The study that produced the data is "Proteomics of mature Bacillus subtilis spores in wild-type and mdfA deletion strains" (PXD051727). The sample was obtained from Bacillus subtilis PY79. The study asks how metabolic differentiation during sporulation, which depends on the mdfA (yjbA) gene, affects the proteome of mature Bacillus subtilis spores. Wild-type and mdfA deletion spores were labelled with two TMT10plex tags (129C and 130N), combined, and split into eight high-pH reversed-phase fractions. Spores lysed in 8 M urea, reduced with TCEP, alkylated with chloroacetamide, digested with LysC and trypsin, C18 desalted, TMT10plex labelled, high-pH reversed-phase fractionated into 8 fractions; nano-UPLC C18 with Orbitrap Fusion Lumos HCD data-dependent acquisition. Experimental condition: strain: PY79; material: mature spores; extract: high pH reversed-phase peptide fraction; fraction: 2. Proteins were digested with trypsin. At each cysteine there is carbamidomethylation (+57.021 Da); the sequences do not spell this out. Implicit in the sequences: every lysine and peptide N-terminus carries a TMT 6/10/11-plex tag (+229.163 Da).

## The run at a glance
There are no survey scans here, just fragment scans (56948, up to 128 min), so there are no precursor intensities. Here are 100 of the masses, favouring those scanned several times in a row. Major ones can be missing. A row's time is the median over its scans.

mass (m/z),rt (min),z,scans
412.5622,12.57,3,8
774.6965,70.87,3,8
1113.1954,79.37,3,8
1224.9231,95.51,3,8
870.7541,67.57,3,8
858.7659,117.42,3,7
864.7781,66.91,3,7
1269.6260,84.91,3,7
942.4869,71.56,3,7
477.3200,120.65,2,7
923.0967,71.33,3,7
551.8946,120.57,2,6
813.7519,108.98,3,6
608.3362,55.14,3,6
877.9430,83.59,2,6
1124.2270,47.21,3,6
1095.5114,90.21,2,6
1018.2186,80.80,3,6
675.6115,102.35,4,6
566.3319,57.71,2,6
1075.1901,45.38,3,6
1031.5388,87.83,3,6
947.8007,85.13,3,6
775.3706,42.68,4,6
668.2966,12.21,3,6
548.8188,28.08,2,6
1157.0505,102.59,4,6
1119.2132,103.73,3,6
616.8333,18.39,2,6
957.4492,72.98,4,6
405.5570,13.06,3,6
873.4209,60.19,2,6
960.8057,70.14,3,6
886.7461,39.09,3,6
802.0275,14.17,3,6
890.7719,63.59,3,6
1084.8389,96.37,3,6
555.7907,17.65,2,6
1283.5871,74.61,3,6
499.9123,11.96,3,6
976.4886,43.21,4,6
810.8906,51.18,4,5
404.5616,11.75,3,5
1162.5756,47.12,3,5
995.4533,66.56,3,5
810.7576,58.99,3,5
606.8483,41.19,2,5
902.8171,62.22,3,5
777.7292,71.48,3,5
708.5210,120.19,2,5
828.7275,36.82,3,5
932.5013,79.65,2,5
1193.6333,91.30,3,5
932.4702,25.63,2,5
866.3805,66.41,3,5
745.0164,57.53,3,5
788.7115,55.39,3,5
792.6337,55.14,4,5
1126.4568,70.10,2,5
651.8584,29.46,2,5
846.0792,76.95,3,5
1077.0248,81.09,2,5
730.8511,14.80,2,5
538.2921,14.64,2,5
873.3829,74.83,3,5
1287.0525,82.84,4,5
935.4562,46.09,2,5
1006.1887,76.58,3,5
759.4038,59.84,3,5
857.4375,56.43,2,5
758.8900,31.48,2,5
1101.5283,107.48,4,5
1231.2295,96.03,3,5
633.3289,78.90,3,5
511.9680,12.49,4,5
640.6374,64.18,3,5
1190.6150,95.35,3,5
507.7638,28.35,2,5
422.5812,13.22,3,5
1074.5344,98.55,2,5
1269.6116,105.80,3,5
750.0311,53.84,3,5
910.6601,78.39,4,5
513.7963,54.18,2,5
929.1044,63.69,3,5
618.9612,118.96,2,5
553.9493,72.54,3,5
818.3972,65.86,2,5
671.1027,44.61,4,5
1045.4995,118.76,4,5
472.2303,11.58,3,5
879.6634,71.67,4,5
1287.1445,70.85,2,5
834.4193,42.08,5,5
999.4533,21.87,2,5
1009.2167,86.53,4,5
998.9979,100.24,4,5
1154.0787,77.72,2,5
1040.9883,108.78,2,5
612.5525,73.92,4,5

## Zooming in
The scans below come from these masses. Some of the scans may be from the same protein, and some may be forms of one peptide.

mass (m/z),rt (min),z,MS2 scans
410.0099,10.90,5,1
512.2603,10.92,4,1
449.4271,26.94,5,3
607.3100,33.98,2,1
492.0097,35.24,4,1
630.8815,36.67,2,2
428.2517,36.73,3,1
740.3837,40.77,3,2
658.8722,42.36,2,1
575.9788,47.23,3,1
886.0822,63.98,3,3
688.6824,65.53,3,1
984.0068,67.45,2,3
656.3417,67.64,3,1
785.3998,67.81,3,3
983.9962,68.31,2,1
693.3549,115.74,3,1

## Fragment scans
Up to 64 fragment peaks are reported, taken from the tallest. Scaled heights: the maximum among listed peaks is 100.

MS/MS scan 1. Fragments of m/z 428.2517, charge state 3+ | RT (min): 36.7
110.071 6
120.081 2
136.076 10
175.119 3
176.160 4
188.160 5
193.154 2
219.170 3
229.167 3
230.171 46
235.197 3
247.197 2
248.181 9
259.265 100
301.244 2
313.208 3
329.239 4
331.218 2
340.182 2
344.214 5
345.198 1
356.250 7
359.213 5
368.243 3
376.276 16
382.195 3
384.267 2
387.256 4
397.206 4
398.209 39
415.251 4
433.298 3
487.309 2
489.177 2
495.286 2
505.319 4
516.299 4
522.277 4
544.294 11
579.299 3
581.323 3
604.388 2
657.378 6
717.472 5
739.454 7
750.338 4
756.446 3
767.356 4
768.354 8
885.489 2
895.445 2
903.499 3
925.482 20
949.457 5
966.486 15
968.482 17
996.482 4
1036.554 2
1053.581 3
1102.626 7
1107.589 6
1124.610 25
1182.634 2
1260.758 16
Sequence: NAEIVEK, carrying a sodium ion in place of a proton (+21.982 Da) at an undetermined site [0.40]
Protein: Isoleucine--tRNA ligase (ileS, Q45477), if the peptide is right
Annotation:
ion	m/z
intact tag	230.171
b1	344.214
y1	376.276
a2	387.256
b2	415.251
a3	516.299
b3	544.294
b4	657.378
y4	739.454
b5	756.446

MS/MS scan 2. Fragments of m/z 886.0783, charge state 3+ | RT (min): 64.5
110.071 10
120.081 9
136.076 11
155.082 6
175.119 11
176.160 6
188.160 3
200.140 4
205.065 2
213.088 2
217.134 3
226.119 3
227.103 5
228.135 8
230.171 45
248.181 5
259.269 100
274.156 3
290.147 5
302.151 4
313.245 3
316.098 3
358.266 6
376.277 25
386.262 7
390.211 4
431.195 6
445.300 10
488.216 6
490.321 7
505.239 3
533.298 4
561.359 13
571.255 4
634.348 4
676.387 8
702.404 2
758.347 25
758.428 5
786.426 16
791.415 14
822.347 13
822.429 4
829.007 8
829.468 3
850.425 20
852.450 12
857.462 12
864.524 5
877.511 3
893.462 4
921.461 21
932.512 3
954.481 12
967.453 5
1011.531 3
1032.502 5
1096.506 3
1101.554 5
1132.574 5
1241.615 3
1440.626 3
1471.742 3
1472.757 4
Sequence: GVM[Oxidation]TSEAPGFEGM[Oxidation]FYDDANK [0.98]
Protein: Isoleucine--tRNA ligase (ileS, Q45477)
Annotation:
ion	m/z
imm. F	120.081
imm. Y	136.076
internal APG	226.119
intact tag	230.171
internal PGF	302.151
a2	358.266
y1	376.277
b2	386.262
internal PGFE	431.195
internal PGFEG	488.216
y2	490.321
b3	533.298
y3	561.359
b4	634.348
y4	676.387
b6-CH4SO	786.426
y5	791.415
a6	822.429
b6	850.425
b7-CH4SO	857.462
a7	893.462
b7	921.461
y6	954.481
y7	1101.554
y9-CH4SO	1241.615

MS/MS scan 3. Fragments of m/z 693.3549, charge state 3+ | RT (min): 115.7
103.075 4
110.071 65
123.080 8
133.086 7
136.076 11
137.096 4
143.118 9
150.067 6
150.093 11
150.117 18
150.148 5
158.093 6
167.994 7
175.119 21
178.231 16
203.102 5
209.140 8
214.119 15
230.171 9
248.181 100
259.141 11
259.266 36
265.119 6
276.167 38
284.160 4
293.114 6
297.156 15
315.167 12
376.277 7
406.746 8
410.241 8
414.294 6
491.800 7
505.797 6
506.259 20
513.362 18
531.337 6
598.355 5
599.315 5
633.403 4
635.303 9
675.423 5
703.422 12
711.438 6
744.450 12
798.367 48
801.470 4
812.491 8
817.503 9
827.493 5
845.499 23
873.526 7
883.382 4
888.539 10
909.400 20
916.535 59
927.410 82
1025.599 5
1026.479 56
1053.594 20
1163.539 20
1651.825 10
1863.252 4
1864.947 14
Sequence: unknown

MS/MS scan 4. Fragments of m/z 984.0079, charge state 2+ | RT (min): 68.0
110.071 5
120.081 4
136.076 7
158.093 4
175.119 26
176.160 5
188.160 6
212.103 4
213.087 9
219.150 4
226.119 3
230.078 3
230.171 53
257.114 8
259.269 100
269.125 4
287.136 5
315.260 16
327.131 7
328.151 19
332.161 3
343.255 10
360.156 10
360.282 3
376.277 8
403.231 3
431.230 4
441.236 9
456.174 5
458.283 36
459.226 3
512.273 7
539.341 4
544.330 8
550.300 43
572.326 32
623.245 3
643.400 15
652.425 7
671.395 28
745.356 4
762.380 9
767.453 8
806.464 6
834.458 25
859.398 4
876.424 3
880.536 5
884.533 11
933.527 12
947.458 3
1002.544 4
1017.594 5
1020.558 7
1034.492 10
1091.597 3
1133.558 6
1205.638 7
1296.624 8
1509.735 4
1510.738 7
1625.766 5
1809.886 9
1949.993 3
Sequence: IDNVYVSANPDFVER [0.99]
Protein: Probable spore germination lipoprotein YhcN (yhcN, P54598)
Annotation:
ion	m/z
imm. F	120.081
imm. Y	136.076
y1-NH3	158.093
y1	175.119
internal NP	212.103
internal PD	213.087
internal DN	230.078
intact tag	230.171
y2-NH3	287.136
a1	315.260
internal NPD	327.131
b1	343.255
internal PDF	360.156
y3	403.231
b2	458.283
internal PDFV	459.226
a3	544.330
y4	550.300
b3	572.326
a4	643.400
b4	671.395
y6-NH3	745.356
y6	762.380
a5	806.464
b5	834.458
y7-NH3	859.398
y7	876.424
b6	933.527
y8	947.458
b7-H2O	1002.544
b7	1020.558
y9	1034.492
b8	1091.597
y10	1133.558
b9	1205.638
y11	1296.624
y13	1509.735
y13 isotope	1510.738

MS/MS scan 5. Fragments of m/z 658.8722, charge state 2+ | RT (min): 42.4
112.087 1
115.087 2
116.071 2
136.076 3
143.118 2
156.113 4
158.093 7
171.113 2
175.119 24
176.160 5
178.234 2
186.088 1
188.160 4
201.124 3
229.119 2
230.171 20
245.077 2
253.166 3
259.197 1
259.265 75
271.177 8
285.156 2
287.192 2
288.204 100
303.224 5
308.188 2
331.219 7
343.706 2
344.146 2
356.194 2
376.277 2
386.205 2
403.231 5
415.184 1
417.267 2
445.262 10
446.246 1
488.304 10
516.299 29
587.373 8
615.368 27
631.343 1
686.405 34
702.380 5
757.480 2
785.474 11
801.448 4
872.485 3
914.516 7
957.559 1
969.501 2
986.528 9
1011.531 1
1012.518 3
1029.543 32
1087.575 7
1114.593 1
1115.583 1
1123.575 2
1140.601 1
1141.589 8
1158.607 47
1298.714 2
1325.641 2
Sequence: TNAVAVEDLR [0.99]
Protein: Isoleucine--tRNA ligase (ileS, Q45477)
Annotation:
ion	m/z
imm. R-NH3	112.087
internal AV-CO	143.118
y1-NH3	158.093
internal AV	171.113
y1	175.119
internal NA	186.088
internal VE-CO	201.124
internal VE	229.119
intact tag	230.171
internal ED	245.077
y2-NH3	271.177
internal NAV	285.156
y2	288.204
a1	303.224
b1	331.219
internal VED	344.146
internal NAVA	356.194
y3-NH3	386.205
y3	403.231
internal AVED	415.184
a2	417.267
b2	445.262
a3	488.304
b3	516.299
a4	587.373
b4	615.368
y5	631.343
b5	686.405
y6	702.380
a6	757.480
b6	785.474
y7	801.448
y8	872.485
b7	914.516
y9-NH3	969.501
y9	986.528
b8-H2O	1011.531
b8-NH3	1012.518
b8	1029.543

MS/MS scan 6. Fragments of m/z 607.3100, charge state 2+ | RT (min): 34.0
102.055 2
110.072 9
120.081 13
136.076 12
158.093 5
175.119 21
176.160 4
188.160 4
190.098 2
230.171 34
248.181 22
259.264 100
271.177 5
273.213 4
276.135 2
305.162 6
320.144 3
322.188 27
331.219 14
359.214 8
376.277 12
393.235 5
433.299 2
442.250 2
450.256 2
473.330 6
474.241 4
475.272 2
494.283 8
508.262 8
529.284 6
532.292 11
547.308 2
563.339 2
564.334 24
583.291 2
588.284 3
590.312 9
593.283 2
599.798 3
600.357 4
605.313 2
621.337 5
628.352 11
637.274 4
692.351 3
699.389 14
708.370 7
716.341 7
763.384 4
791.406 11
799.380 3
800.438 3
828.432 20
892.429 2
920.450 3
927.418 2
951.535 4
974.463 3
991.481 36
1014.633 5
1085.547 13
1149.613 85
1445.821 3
Sequence: EM[Oxidation]SVAEFR [0.99]
Protein: Isoleucine--tRNA ligase (ileS, Q45477)
Annotation:
ion	m/z
imm. E	102.055
imm. F	120.081
y1-NH3	158.093
y1	175.119
intact tag	230.171
y2-NH3	305.162
y2	322.188
a1	331.219
b1	359.214
b2-CH4SO	442.250
b3-CH4SO	529.284
b3	593.283
y5	621.337
b4-CH4SO	628.352
b4	692.351
b5-CH4SO	699.389
y6	708.370
b5	763.384
y7-CH4SO	791.406
b6-CH4SO	828.432
b6	892.429

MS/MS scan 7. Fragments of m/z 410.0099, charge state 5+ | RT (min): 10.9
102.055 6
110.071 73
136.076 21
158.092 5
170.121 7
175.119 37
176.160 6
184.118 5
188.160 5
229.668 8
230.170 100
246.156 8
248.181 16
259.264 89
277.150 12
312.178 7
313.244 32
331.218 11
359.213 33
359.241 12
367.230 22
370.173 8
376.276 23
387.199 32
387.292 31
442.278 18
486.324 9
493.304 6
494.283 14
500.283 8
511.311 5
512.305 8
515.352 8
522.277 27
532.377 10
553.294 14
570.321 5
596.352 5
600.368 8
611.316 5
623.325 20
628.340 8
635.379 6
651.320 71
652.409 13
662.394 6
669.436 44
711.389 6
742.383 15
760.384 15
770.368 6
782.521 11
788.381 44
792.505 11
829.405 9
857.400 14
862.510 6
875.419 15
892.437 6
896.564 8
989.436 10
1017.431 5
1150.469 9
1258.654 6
Sequence: EYEHSCDNLHRK [0.99]
Protein: UPF0111 protein YkaA (ykaA, O34454)
Annotation:
ion	m/z
imm. E	102.055
imm. H	110.071
imm. Y	136.076
intact tag	230.170
a1	331.218
b1	359.213
y1	376.276
a2	494.283
y2-NH3	515.352
b2	522.277
y2	532.377
a3	623.325
b3	651.320
y3-NH3	652.409
y3	669.436
a4	760.384
b4-H2O	770.368
y4	782.521
b4	788.381
b5-H2O	857.400
b5	875.419
y5	896.564
b6-H2O	1017.431
b7	1150.469
y8	1258.654

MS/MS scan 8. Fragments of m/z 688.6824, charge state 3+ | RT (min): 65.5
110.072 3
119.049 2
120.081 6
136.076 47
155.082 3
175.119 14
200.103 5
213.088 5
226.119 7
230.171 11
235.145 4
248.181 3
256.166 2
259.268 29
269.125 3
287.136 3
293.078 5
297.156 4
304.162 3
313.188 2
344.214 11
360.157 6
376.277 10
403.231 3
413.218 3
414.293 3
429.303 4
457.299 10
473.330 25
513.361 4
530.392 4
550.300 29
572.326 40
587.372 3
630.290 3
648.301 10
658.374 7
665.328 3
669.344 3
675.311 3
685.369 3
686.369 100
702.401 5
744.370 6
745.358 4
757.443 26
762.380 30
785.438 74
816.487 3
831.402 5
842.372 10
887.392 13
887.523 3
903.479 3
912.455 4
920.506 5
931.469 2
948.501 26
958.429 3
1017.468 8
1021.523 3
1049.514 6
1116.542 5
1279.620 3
Relative to scan 4, this peptide measures about 97.02 Da heavier. Recurring here: scan 4's y1, y3, y4 and y6.
Sequence: NIDNVYVSAN[Ammonia-loss]PDFVER [0.75]
Protein: Probable spore germination lipoprotein YhcN (yhcN, P54598), if the peptide is right
Annotation:
ion	m/z
imm. F	120.081
imm. Y	136.076
y1	175.119
internal PD	213.088
intact tag	230.171
y2-NH3	287.136
y2	304.162
b1	344.214
internal PDF	360.157
y3	403.231
a2	429.303
b2	457.299
y4	550.300
b3	572.326
y5-NH3	648.301
a4	658.374
y5	665.328
b4-NH3	669.344
b4	686.369
y6-H2O	744.370
y6-NH3	745.358
a5	757.443
y6	762.380
b5	785.438
y7-NH3	842.372
a6	920.506
b6-NH3	931.469
b6	948.501
y9	1017.468
y10	1116.542

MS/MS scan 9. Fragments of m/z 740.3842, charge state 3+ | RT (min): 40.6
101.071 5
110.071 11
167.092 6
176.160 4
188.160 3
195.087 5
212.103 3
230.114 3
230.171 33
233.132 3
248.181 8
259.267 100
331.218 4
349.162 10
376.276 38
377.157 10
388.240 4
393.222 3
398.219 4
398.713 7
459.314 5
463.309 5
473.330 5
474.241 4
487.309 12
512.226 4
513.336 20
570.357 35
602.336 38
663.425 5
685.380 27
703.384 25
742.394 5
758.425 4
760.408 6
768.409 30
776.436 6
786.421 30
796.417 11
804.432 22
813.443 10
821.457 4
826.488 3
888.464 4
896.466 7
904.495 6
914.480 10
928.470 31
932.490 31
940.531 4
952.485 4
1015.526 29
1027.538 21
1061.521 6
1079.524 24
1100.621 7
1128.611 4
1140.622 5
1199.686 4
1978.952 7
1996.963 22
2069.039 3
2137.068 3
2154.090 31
Sequence: TGVDTTQM[Oxidation]IVDQDGHK [0.99]
Protein: 5-dehydro-2-deoxygluconokinase (iolC, P42414)
Annotation:
ion	m/z
imm. Q	101.071
imm. H	110.071
internal GH-CO	167.092
internal GH	195.087
internal TQ-H2O	212.103
internal TQ	230.114
intact tag	230.171
b1	331.218
y1	376.276
b2	388.240
y5-H2O²⁺	398.219
y5-NH3²⁺	398.713
a3	459.314
b3	487.309
y2	513.336
y3	570.357
b4	602.336
y4	685.380
b5	703.384
a6	776.436
b6-H2O	786.421
y5-NH3	796.417
b6	804.432
y5	813.443
a7	904.495
b7-H2O	914.480
y6	928.470
b7	932.490
b8-CH4SO	1015.526
y7	1027.538
b8-H2O	1061.521
b8	1079.524
b9-CH4SO	1128.611
y8	1140.622

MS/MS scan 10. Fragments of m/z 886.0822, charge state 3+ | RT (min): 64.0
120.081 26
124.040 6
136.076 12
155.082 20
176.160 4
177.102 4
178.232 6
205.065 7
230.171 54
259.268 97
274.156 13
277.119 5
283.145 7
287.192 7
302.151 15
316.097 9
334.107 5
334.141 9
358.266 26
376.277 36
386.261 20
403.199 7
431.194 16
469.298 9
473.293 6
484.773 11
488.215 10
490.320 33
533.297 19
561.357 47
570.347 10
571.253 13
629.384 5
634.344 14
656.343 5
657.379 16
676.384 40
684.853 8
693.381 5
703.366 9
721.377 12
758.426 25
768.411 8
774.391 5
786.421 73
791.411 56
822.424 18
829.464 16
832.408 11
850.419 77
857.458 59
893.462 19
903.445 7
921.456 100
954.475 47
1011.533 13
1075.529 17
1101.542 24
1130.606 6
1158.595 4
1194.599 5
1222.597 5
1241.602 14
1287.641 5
The same precursor as scan 2. The peaks in common include that scan's b7, y1, y2, y3, y4, y5, y6 and y7.
Sequence: GVM[Oxidation]TSEAPGFEGM[Oxidation]FYDDANK [0.99]
Protein: Isoleucine--tRNA ligase (ileS, Q45477)
Annotation:
ion	m/z
imm. F	120.081
imm. Y	136.076
internal PG	155.082
internal GM[Oxidation]	205.065
intact tag	230.171
internal FE	277.119
b1	287.192
internal PGF	302.151
internal EGM[Oxidation]-H2O	316.097
internal EGM[Oxidation]	334.107
internal GFE	334.141
a2	358.266
y1	376.277
b2	386.261
internal PGFE	431.194
b3-CH4SO	469.298
y2-NH3	473.293
internal PGFEG	488.215
y2	490.320
b3	533.297
y3	561.357
b4-CH4SO	570.347
b4	634.344
b5-CH4SO	657.379
y4	676.384
a5	693.381
b5-H2O	703.366
b5	721.377
y5-NH3	774.391
b6-CH4SO	786.421
y5	791.411
a6	822.424
b6-H2O	832.408
b6	850.419
b7-CH4SO	857.458
a7	893.462
b7-H2O	903.445
b7	921.456
y6	954.475
b9-CH4SO	1011.533
b9	1075.529
y7	1101.542
b10-CH4SO	1158.595
a10	1194.599
b10	1222.597
y9-CH4SO	1241.602
b11-CH4SO	1287.641

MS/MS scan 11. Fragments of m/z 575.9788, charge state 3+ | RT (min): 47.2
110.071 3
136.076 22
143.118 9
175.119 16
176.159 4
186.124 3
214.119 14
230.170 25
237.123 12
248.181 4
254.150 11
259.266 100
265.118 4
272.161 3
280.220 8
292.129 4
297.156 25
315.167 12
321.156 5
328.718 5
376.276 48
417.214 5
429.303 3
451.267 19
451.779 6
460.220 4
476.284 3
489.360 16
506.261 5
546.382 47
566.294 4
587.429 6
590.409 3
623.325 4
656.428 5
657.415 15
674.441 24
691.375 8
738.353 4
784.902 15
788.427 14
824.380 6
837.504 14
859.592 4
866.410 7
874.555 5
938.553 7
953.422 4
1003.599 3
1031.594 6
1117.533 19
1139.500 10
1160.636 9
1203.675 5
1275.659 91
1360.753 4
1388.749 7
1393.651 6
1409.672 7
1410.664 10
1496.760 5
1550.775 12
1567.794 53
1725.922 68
Sequence: KWEEEDIYR [0.99]
Protein: Isoleucine--tRNA ligase (ileS, Q45477)
Annotation:
ion	m/z
imm. Y	136.076
y1	175.119
intact tag	230.170
y2-NH3	321.156
y3	451.267
b3²⁺	451.779
y4	566.294
b1	587.429
y6	824.380
a3	874.555
y7	953.422
a4	1003.599
b4	1031.594
y8	1139.500
b5	1160.636
b6	1275.659
a7	1360.753
b7	1388.749
parent	1725.922

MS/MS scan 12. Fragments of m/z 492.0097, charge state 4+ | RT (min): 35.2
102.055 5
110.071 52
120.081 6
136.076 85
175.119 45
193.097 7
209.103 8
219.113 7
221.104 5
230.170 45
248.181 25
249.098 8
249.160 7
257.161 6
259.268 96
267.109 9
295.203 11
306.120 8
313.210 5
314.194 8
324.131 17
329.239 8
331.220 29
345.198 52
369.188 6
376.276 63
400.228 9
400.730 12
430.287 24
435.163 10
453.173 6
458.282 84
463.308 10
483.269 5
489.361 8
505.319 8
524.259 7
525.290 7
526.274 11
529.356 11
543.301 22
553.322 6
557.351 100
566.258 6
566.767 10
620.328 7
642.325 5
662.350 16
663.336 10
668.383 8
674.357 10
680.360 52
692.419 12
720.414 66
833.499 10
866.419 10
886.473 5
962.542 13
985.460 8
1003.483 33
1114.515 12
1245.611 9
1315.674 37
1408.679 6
Sequence: DIVYIEHADHPDRR [0.99]
Protein: Isoleucine--tRNA ligase (ileS, Q45477)
Annotation:
ion	m/z
imm. E	102.055
imm. H	110.071
imm. Y	136.076
y1	175.119
internal HA	209.103
intact tag	230.170
internal EH-H2O	249.098
internal EH	267.109
y2-H2O	313.210
y2-NH3	314.194
internal HAD	324.131
y2	331.220
b1	345.198
internal PDR	369.188
a2	430.287
internal EHAD	453.173
b2	458.282
y4-H2O	525.290
y4-NH3	526.274
a3	529.356
y4	543.301
b3	557.351
y9²⁺	566.767
y5-H2O	662.350
y5-NH3	663.336
y5	680.360
a4	692.419
b4	720.414
b5	833.499
y7	866.419
b6	962.542
y8	1003.483
y9-H2O	1114.515
y10	1245.611
y11	1408.679

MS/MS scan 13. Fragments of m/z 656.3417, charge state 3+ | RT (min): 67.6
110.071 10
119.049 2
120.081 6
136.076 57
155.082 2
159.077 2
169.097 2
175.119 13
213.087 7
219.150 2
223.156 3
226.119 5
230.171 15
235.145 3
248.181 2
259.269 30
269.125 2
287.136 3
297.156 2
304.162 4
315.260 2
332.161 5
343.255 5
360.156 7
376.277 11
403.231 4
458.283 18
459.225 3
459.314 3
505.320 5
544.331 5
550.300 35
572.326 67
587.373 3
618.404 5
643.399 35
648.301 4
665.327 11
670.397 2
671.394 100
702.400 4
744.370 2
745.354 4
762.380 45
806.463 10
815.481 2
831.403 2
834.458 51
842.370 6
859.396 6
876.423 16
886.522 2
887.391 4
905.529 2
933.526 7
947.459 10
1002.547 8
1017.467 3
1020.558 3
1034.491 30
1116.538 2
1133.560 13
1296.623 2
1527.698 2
Same neutral mass as scan 4, in a different charge state and at about the same time. The peaks in common include that scan's y3, y4, y6, y7, y8, y9, y10 and y11.
Sequence: IDNVYVSANPDFVER [0.99]
Protein: Probable spore germination lipoprotein YhcN (yhcN, P54598)
Annotation:
ion	m/z
imm. F	120.081
imm. Y	136.076
internal SA	159.077
y1	175.119
internal PD	213.087
intact tag	230.171
y2-NH3	287.136
y2	304.162
a1	315.260
b1	343.255
internal PDF	360.156
y3	403.231
b2	458.283
internal PDFV	459.225
a3	544.331
y4	550.300
b3	572.326
a4	643.399
y5-NH3	648.301
y5	665.327
b4	671.394
y6-H2O	744.370
y6-NH3	745.354
y6	762.380
a5	806.463
b5	834.458
y7-NH3	859.396
y7	876.423
a6	905.529
b6	933.526
y8	947.459
b7-H2O	1002.547
y9-NH3	1017.467
b7	1020.558
y9	1034.491
y10-NH3	1116.538
y10	1133.560
y11	1296.623

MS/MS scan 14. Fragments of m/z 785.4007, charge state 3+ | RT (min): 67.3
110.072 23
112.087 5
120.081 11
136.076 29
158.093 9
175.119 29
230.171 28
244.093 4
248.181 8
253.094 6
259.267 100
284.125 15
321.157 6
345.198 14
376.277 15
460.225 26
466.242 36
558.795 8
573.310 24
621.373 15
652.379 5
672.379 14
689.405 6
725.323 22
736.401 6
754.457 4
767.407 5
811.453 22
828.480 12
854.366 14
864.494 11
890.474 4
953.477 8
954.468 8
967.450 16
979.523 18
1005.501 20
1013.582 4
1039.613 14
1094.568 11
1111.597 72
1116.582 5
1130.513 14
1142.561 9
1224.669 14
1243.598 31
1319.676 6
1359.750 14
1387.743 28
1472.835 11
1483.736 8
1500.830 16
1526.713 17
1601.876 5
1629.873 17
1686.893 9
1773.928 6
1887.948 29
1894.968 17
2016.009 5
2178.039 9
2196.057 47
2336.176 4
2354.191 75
Sequence: DDLVRPADLYLEGSDQYR [0.99]
Protein: Isoleucine--tRNA ligase (ileS, Q45477)
Annotation:
ion	m/z
imm. R-NH3	112.087
imm. Y	136.076
y1-NH3	158.093
y1	175.119
intact tag	230.171
internal DQ	244.093
internal PAD	284.125
y2-NH3	321.157
b1	345.198
b2	460.225
y3	466.242
b3	573.310
b4	672.379
y6	725.323
b5-NH3	811.453
b5	828.480
y7	854.366
y8	967.450
y17²⁺	1005.501
b8-NH3	1094.568
b8	1111.597
y9	1130.513
y10	1243.598
a10	1359.750
b10	1387.743
a11	1472.835
b11	1500.830
y13	1526.713
a12	1601.876
b12	1629.873
b13	1686.893
b14	1773.928
y16	1894.968
parent	2354.191

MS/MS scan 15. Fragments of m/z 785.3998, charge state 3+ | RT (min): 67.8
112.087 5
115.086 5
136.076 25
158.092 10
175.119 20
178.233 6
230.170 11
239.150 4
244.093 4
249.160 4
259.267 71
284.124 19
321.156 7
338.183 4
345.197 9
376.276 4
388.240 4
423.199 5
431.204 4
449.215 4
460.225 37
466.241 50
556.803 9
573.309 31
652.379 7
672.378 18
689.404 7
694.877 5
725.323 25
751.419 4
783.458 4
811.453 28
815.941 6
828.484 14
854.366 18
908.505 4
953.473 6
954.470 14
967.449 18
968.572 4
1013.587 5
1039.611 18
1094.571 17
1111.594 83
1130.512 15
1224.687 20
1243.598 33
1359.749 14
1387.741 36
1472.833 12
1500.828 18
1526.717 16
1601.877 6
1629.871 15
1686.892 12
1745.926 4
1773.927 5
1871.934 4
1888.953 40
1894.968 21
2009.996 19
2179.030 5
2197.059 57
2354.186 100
The same precursor as scan 14. Recurring here: scan 14's y3, y6, y7, y8, y9, y10, y13 and y16.
Sequence: DDLVRPADLYLEGSDQYR [0.99]
Protein: Isoleucine--tRNA ligase (ileS, Q45477)
Annotation:
ion	m/z
imm. R-NH3	112.087
imm. Y	136.076
y1-NH3	158.092
y1	175.119
intact tag	230.170
internal DQ	244.093
internal PAD	284.124
y2-NH3	321.156
y2	338.183
b1	345.197
y3-NH3	449.215
b2	460.225
y3	466.241
b3	573.309
b4	672.378
y6	725.323
b5-NH3	811.453
b5	828.484
y7	854.366
b6-NH3	908.505
y8	967.449
b8-NH3	1094.571
b8	1111.594
y9	1130.512
b9	1224.687
y10	1243.598
a10	1359.749
b10	1387.741
a11	1472.833
b11	1500.828
y13	1526.717
a12	1601.877
b12	1629.871
b13	1686.892
a14	1745.926
b14	1773.927
b15-NH3	1871.934
b15	1888.953
y16	1894.968
y17	2009.996
parent	2354.186

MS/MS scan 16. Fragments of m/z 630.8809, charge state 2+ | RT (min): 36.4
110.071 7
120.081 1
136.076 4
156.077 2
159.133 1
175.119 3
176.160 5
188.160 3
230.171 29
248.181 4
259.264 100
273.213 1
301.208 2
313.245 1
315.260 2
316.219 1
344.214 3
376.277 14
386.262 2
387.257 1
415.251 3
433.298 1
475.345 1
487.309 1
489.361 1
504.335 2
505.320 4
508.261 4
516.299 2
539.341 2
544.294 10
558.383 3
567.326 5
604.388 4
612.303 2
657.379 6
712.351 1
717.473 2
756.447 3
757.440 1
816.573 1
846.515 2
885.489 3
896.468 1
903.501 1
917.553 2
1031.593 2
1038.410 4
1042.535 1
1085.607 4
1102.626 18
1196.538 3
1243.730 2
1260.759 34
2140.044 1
Sequence: NAEIVEK [0.99]
Protein: Isoleucine--tRNA ligase (ileS, Q45477)
Annotation:
ion	m/z
intact tag	230.171
a1	316.219
b1	344.214
y1	376.277
a2	387.257
b2	415.251
y2-H2O	487.309
y2	505.320
a3	516.299
b3	544.294
y3	604.388
b4	657.379
y4	717.473
b5	756.447
y5	846.515
b6	885.489
y6	917.553
parent	1260.759

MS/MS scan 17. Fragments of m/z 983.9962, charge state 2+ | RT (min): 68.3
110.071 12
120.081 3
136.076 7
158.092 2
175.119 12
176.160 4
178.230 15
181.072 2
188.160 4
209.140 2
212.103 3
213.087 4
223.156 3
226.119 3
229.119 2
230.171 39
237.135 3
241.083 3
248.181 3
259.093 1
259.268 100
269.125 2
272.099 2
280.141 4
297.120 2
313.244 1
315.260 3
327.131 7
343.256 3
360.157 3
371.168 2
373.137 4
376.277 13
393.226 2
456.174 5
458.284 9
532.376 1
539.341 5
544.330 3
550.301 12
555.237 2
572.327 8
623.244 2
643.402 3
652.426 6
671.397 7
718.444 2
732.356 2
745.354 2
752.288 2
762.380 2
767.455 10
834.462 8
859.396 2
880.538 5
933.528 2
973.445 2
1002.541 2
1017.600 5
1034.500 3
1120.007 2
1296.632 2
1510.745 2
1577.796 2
The same precursor as scan 4 and at about the same time. Recurring here: that scan's b4, b5, b6, y1, y4, y6, y9 and y11.
Sequence: IDNVYVSANPDFVER [0.90]
Protein: Probable spore germination lipoprotein YhcN (yhcN, P54598)
Annotation:
ion	m/z
imm. F	120.081
imm. Y	136.076
y1-NH3	158.092
y1	175.119
intact tag	230.171
a1	315.260
internal NPD	327.131
b1	343.256
internal PDF	360.157
b2	458.284
a3	544.330
y4	550.301
b3	572.327
a4	643.402
b4	671.397
y6-NH3	745.354
y6	762.380
b5	834.462
y7-NH3	859.396
b6	933.528
b7-H2O	1002.541
y9	1034.500
y11	1296.632

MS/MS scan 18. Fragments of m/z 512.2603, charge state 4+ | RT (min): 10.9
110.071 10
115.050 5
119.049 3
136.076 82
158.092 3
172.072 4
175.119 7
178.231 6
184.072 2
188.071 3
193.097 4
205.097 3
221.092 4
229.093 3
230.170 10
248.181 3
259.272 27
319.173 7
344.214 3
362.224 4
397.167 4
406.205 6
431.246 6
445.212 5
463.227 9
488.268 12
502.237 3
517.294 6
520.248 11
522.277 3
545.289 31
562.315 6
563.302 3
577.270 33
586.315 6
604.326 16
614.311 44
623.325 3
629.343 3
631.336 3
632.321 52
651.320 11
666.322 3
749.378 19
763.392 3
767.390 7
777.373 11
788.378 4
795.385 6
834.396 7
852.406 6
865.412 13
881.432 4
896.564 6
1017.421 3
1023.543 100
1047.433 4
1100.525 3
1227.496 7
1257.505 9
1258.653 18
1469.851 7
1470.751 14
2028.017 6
Same neutral mass as scan 7, in a different charge state and at about the same time. Recurring here: that scan's b2, b3, b4, y5 and y8.
Sequence: EYEHSCDNLHRK [0.90]
Protein: UPF0111 protein YkaA (ykaA, O34454)
Annotation:
ion	m/z
imm. H	110.071
imm. Y	136.076
intact tag	230.170
b2	522.277
y7²⁺	586.315
a3	623.325
b3	651.320
b4	788.378
y5	896.564
y8	1258.653

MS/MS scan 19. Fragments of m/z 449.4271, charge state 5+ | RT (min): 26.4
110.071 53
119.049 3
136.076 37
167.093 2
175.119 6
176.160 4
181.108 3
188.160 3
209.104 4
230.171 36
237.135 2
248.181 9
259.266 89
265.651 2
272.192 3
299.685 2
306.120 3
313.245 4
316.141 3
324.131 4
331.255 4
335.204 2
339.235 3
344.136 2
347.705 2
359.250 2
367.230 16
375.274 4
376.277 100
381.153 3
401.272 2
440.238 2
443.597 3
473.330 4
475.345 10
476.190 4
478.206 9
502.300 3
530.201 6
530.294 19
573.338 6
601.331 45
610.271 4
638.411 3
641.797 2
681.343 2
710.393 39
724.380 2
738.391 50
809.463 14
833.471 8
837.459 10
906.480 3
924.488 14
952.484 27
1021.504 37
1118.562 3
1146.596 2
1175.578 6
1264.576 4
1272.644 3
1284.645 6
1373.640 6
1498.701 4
Sequence: unassigned

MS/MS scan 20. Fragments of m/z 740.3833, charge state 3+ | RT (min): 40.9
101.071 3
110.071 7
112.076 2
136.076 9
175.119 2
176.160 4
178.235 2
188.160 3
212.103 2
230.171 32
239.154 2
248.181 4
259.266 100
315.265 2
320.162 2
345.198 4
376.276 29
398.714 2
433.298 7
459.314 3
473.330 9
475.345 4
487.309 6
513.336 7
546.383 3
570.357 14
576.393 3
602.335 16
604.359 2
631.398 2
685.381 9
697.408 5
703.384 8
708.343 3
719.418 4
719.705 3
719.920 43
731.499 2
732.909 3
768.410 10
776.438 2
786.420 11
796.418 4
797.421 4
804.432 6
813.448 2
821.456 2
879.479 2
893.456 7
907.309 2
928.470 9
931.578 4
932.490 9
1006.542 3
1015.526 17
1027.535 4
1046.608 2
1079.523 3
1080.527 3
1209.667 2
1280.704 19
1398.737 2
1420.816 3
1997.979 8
Same precursor as scan 9 and at about the same time. Recurring here: that scan's b8, y1, y2, y3, y4, y5, y6 and y7.
Sequence: TGVDTTQM[Oxidation]IVDQDGHK [0.99]
Protein: 5-dehydro-2-deoxygluconokinase (iolC, P42414)
Annotation:
ion	m/z
imm. Q	101.071
imm. H	110.071
intact tag	230.171
y1	376.276
y5-NH3²⁺	398.714
a3	459.314
b3	487.309
y2	513.336
y3	570.357
b4	602.335
y4	685.381
b5	703.384
a6	776.438
b6-H2O	786.420
y5-NH3	796.418
y5-NH3 isotope	797.421
b6	804.432
y5	813.448
y6	928.470
b7	932.490
b8-CH4SO	1015.526
y7	1027.535
b8	1079.523
b8 isotope	1080.527

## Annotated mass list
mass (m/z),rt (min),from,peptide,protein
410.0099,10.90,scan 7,EYEHSCDNLHRK,ykaA
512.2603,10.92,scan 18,EYEHSCDNLHRK,ykaA
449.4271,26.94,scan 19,unknown,-
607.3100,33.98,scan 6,EM[Oxidation]SVAEFR,ileS
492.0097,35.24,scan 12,DIVYIEHADHPDRR,ileS
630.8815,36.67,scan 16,NAEIVEK,ileS
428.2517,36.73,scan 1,"NAEIVEK, carrying a sodium ion in place of a proton (+21.982 Da) at an undetermined site (only a guess)","ileS, if the peptide is right"
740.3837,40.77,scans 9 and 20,TGVDTTQM[Oxidation]IVDQDGHK,iolC
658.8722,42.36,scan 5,TNAVAVEDLR,ileS
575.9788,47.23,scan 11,KWEEEDIYR,ileS
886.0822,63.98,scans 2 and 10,GVM[Oxidation]TSEAPGFEGM[Oxidation]FYDDANK,ileS
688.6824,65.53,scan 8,NIDNVYVSAN[Ammonia-loss]PDFVER (uncertain),"yhcN, if the peptide is right"
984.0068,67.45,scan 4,IDNVYVSANPDFVER,yhcN
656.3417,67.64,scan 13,IDNVYVSANPDFVER,yhcN
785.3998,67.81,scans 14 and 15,DDLVRPADLYLEGSDQYR,ileS
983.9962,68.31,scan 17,IDNVYVSANPDFVER,yhcN
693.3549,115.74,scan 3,unknown,-

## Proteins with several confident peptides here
- Scans 2, 5, 6, 10, 11, 12, 14, 15 and 16: 7 peptides of Isoleucine--tRNA ligase (ileS, Q45477). These scans cover residues 30-38, 115-122, 352-371, 542-559, 665-674, 725-738 and 911-917 of its 921 residues. Scan 1 may belong here too.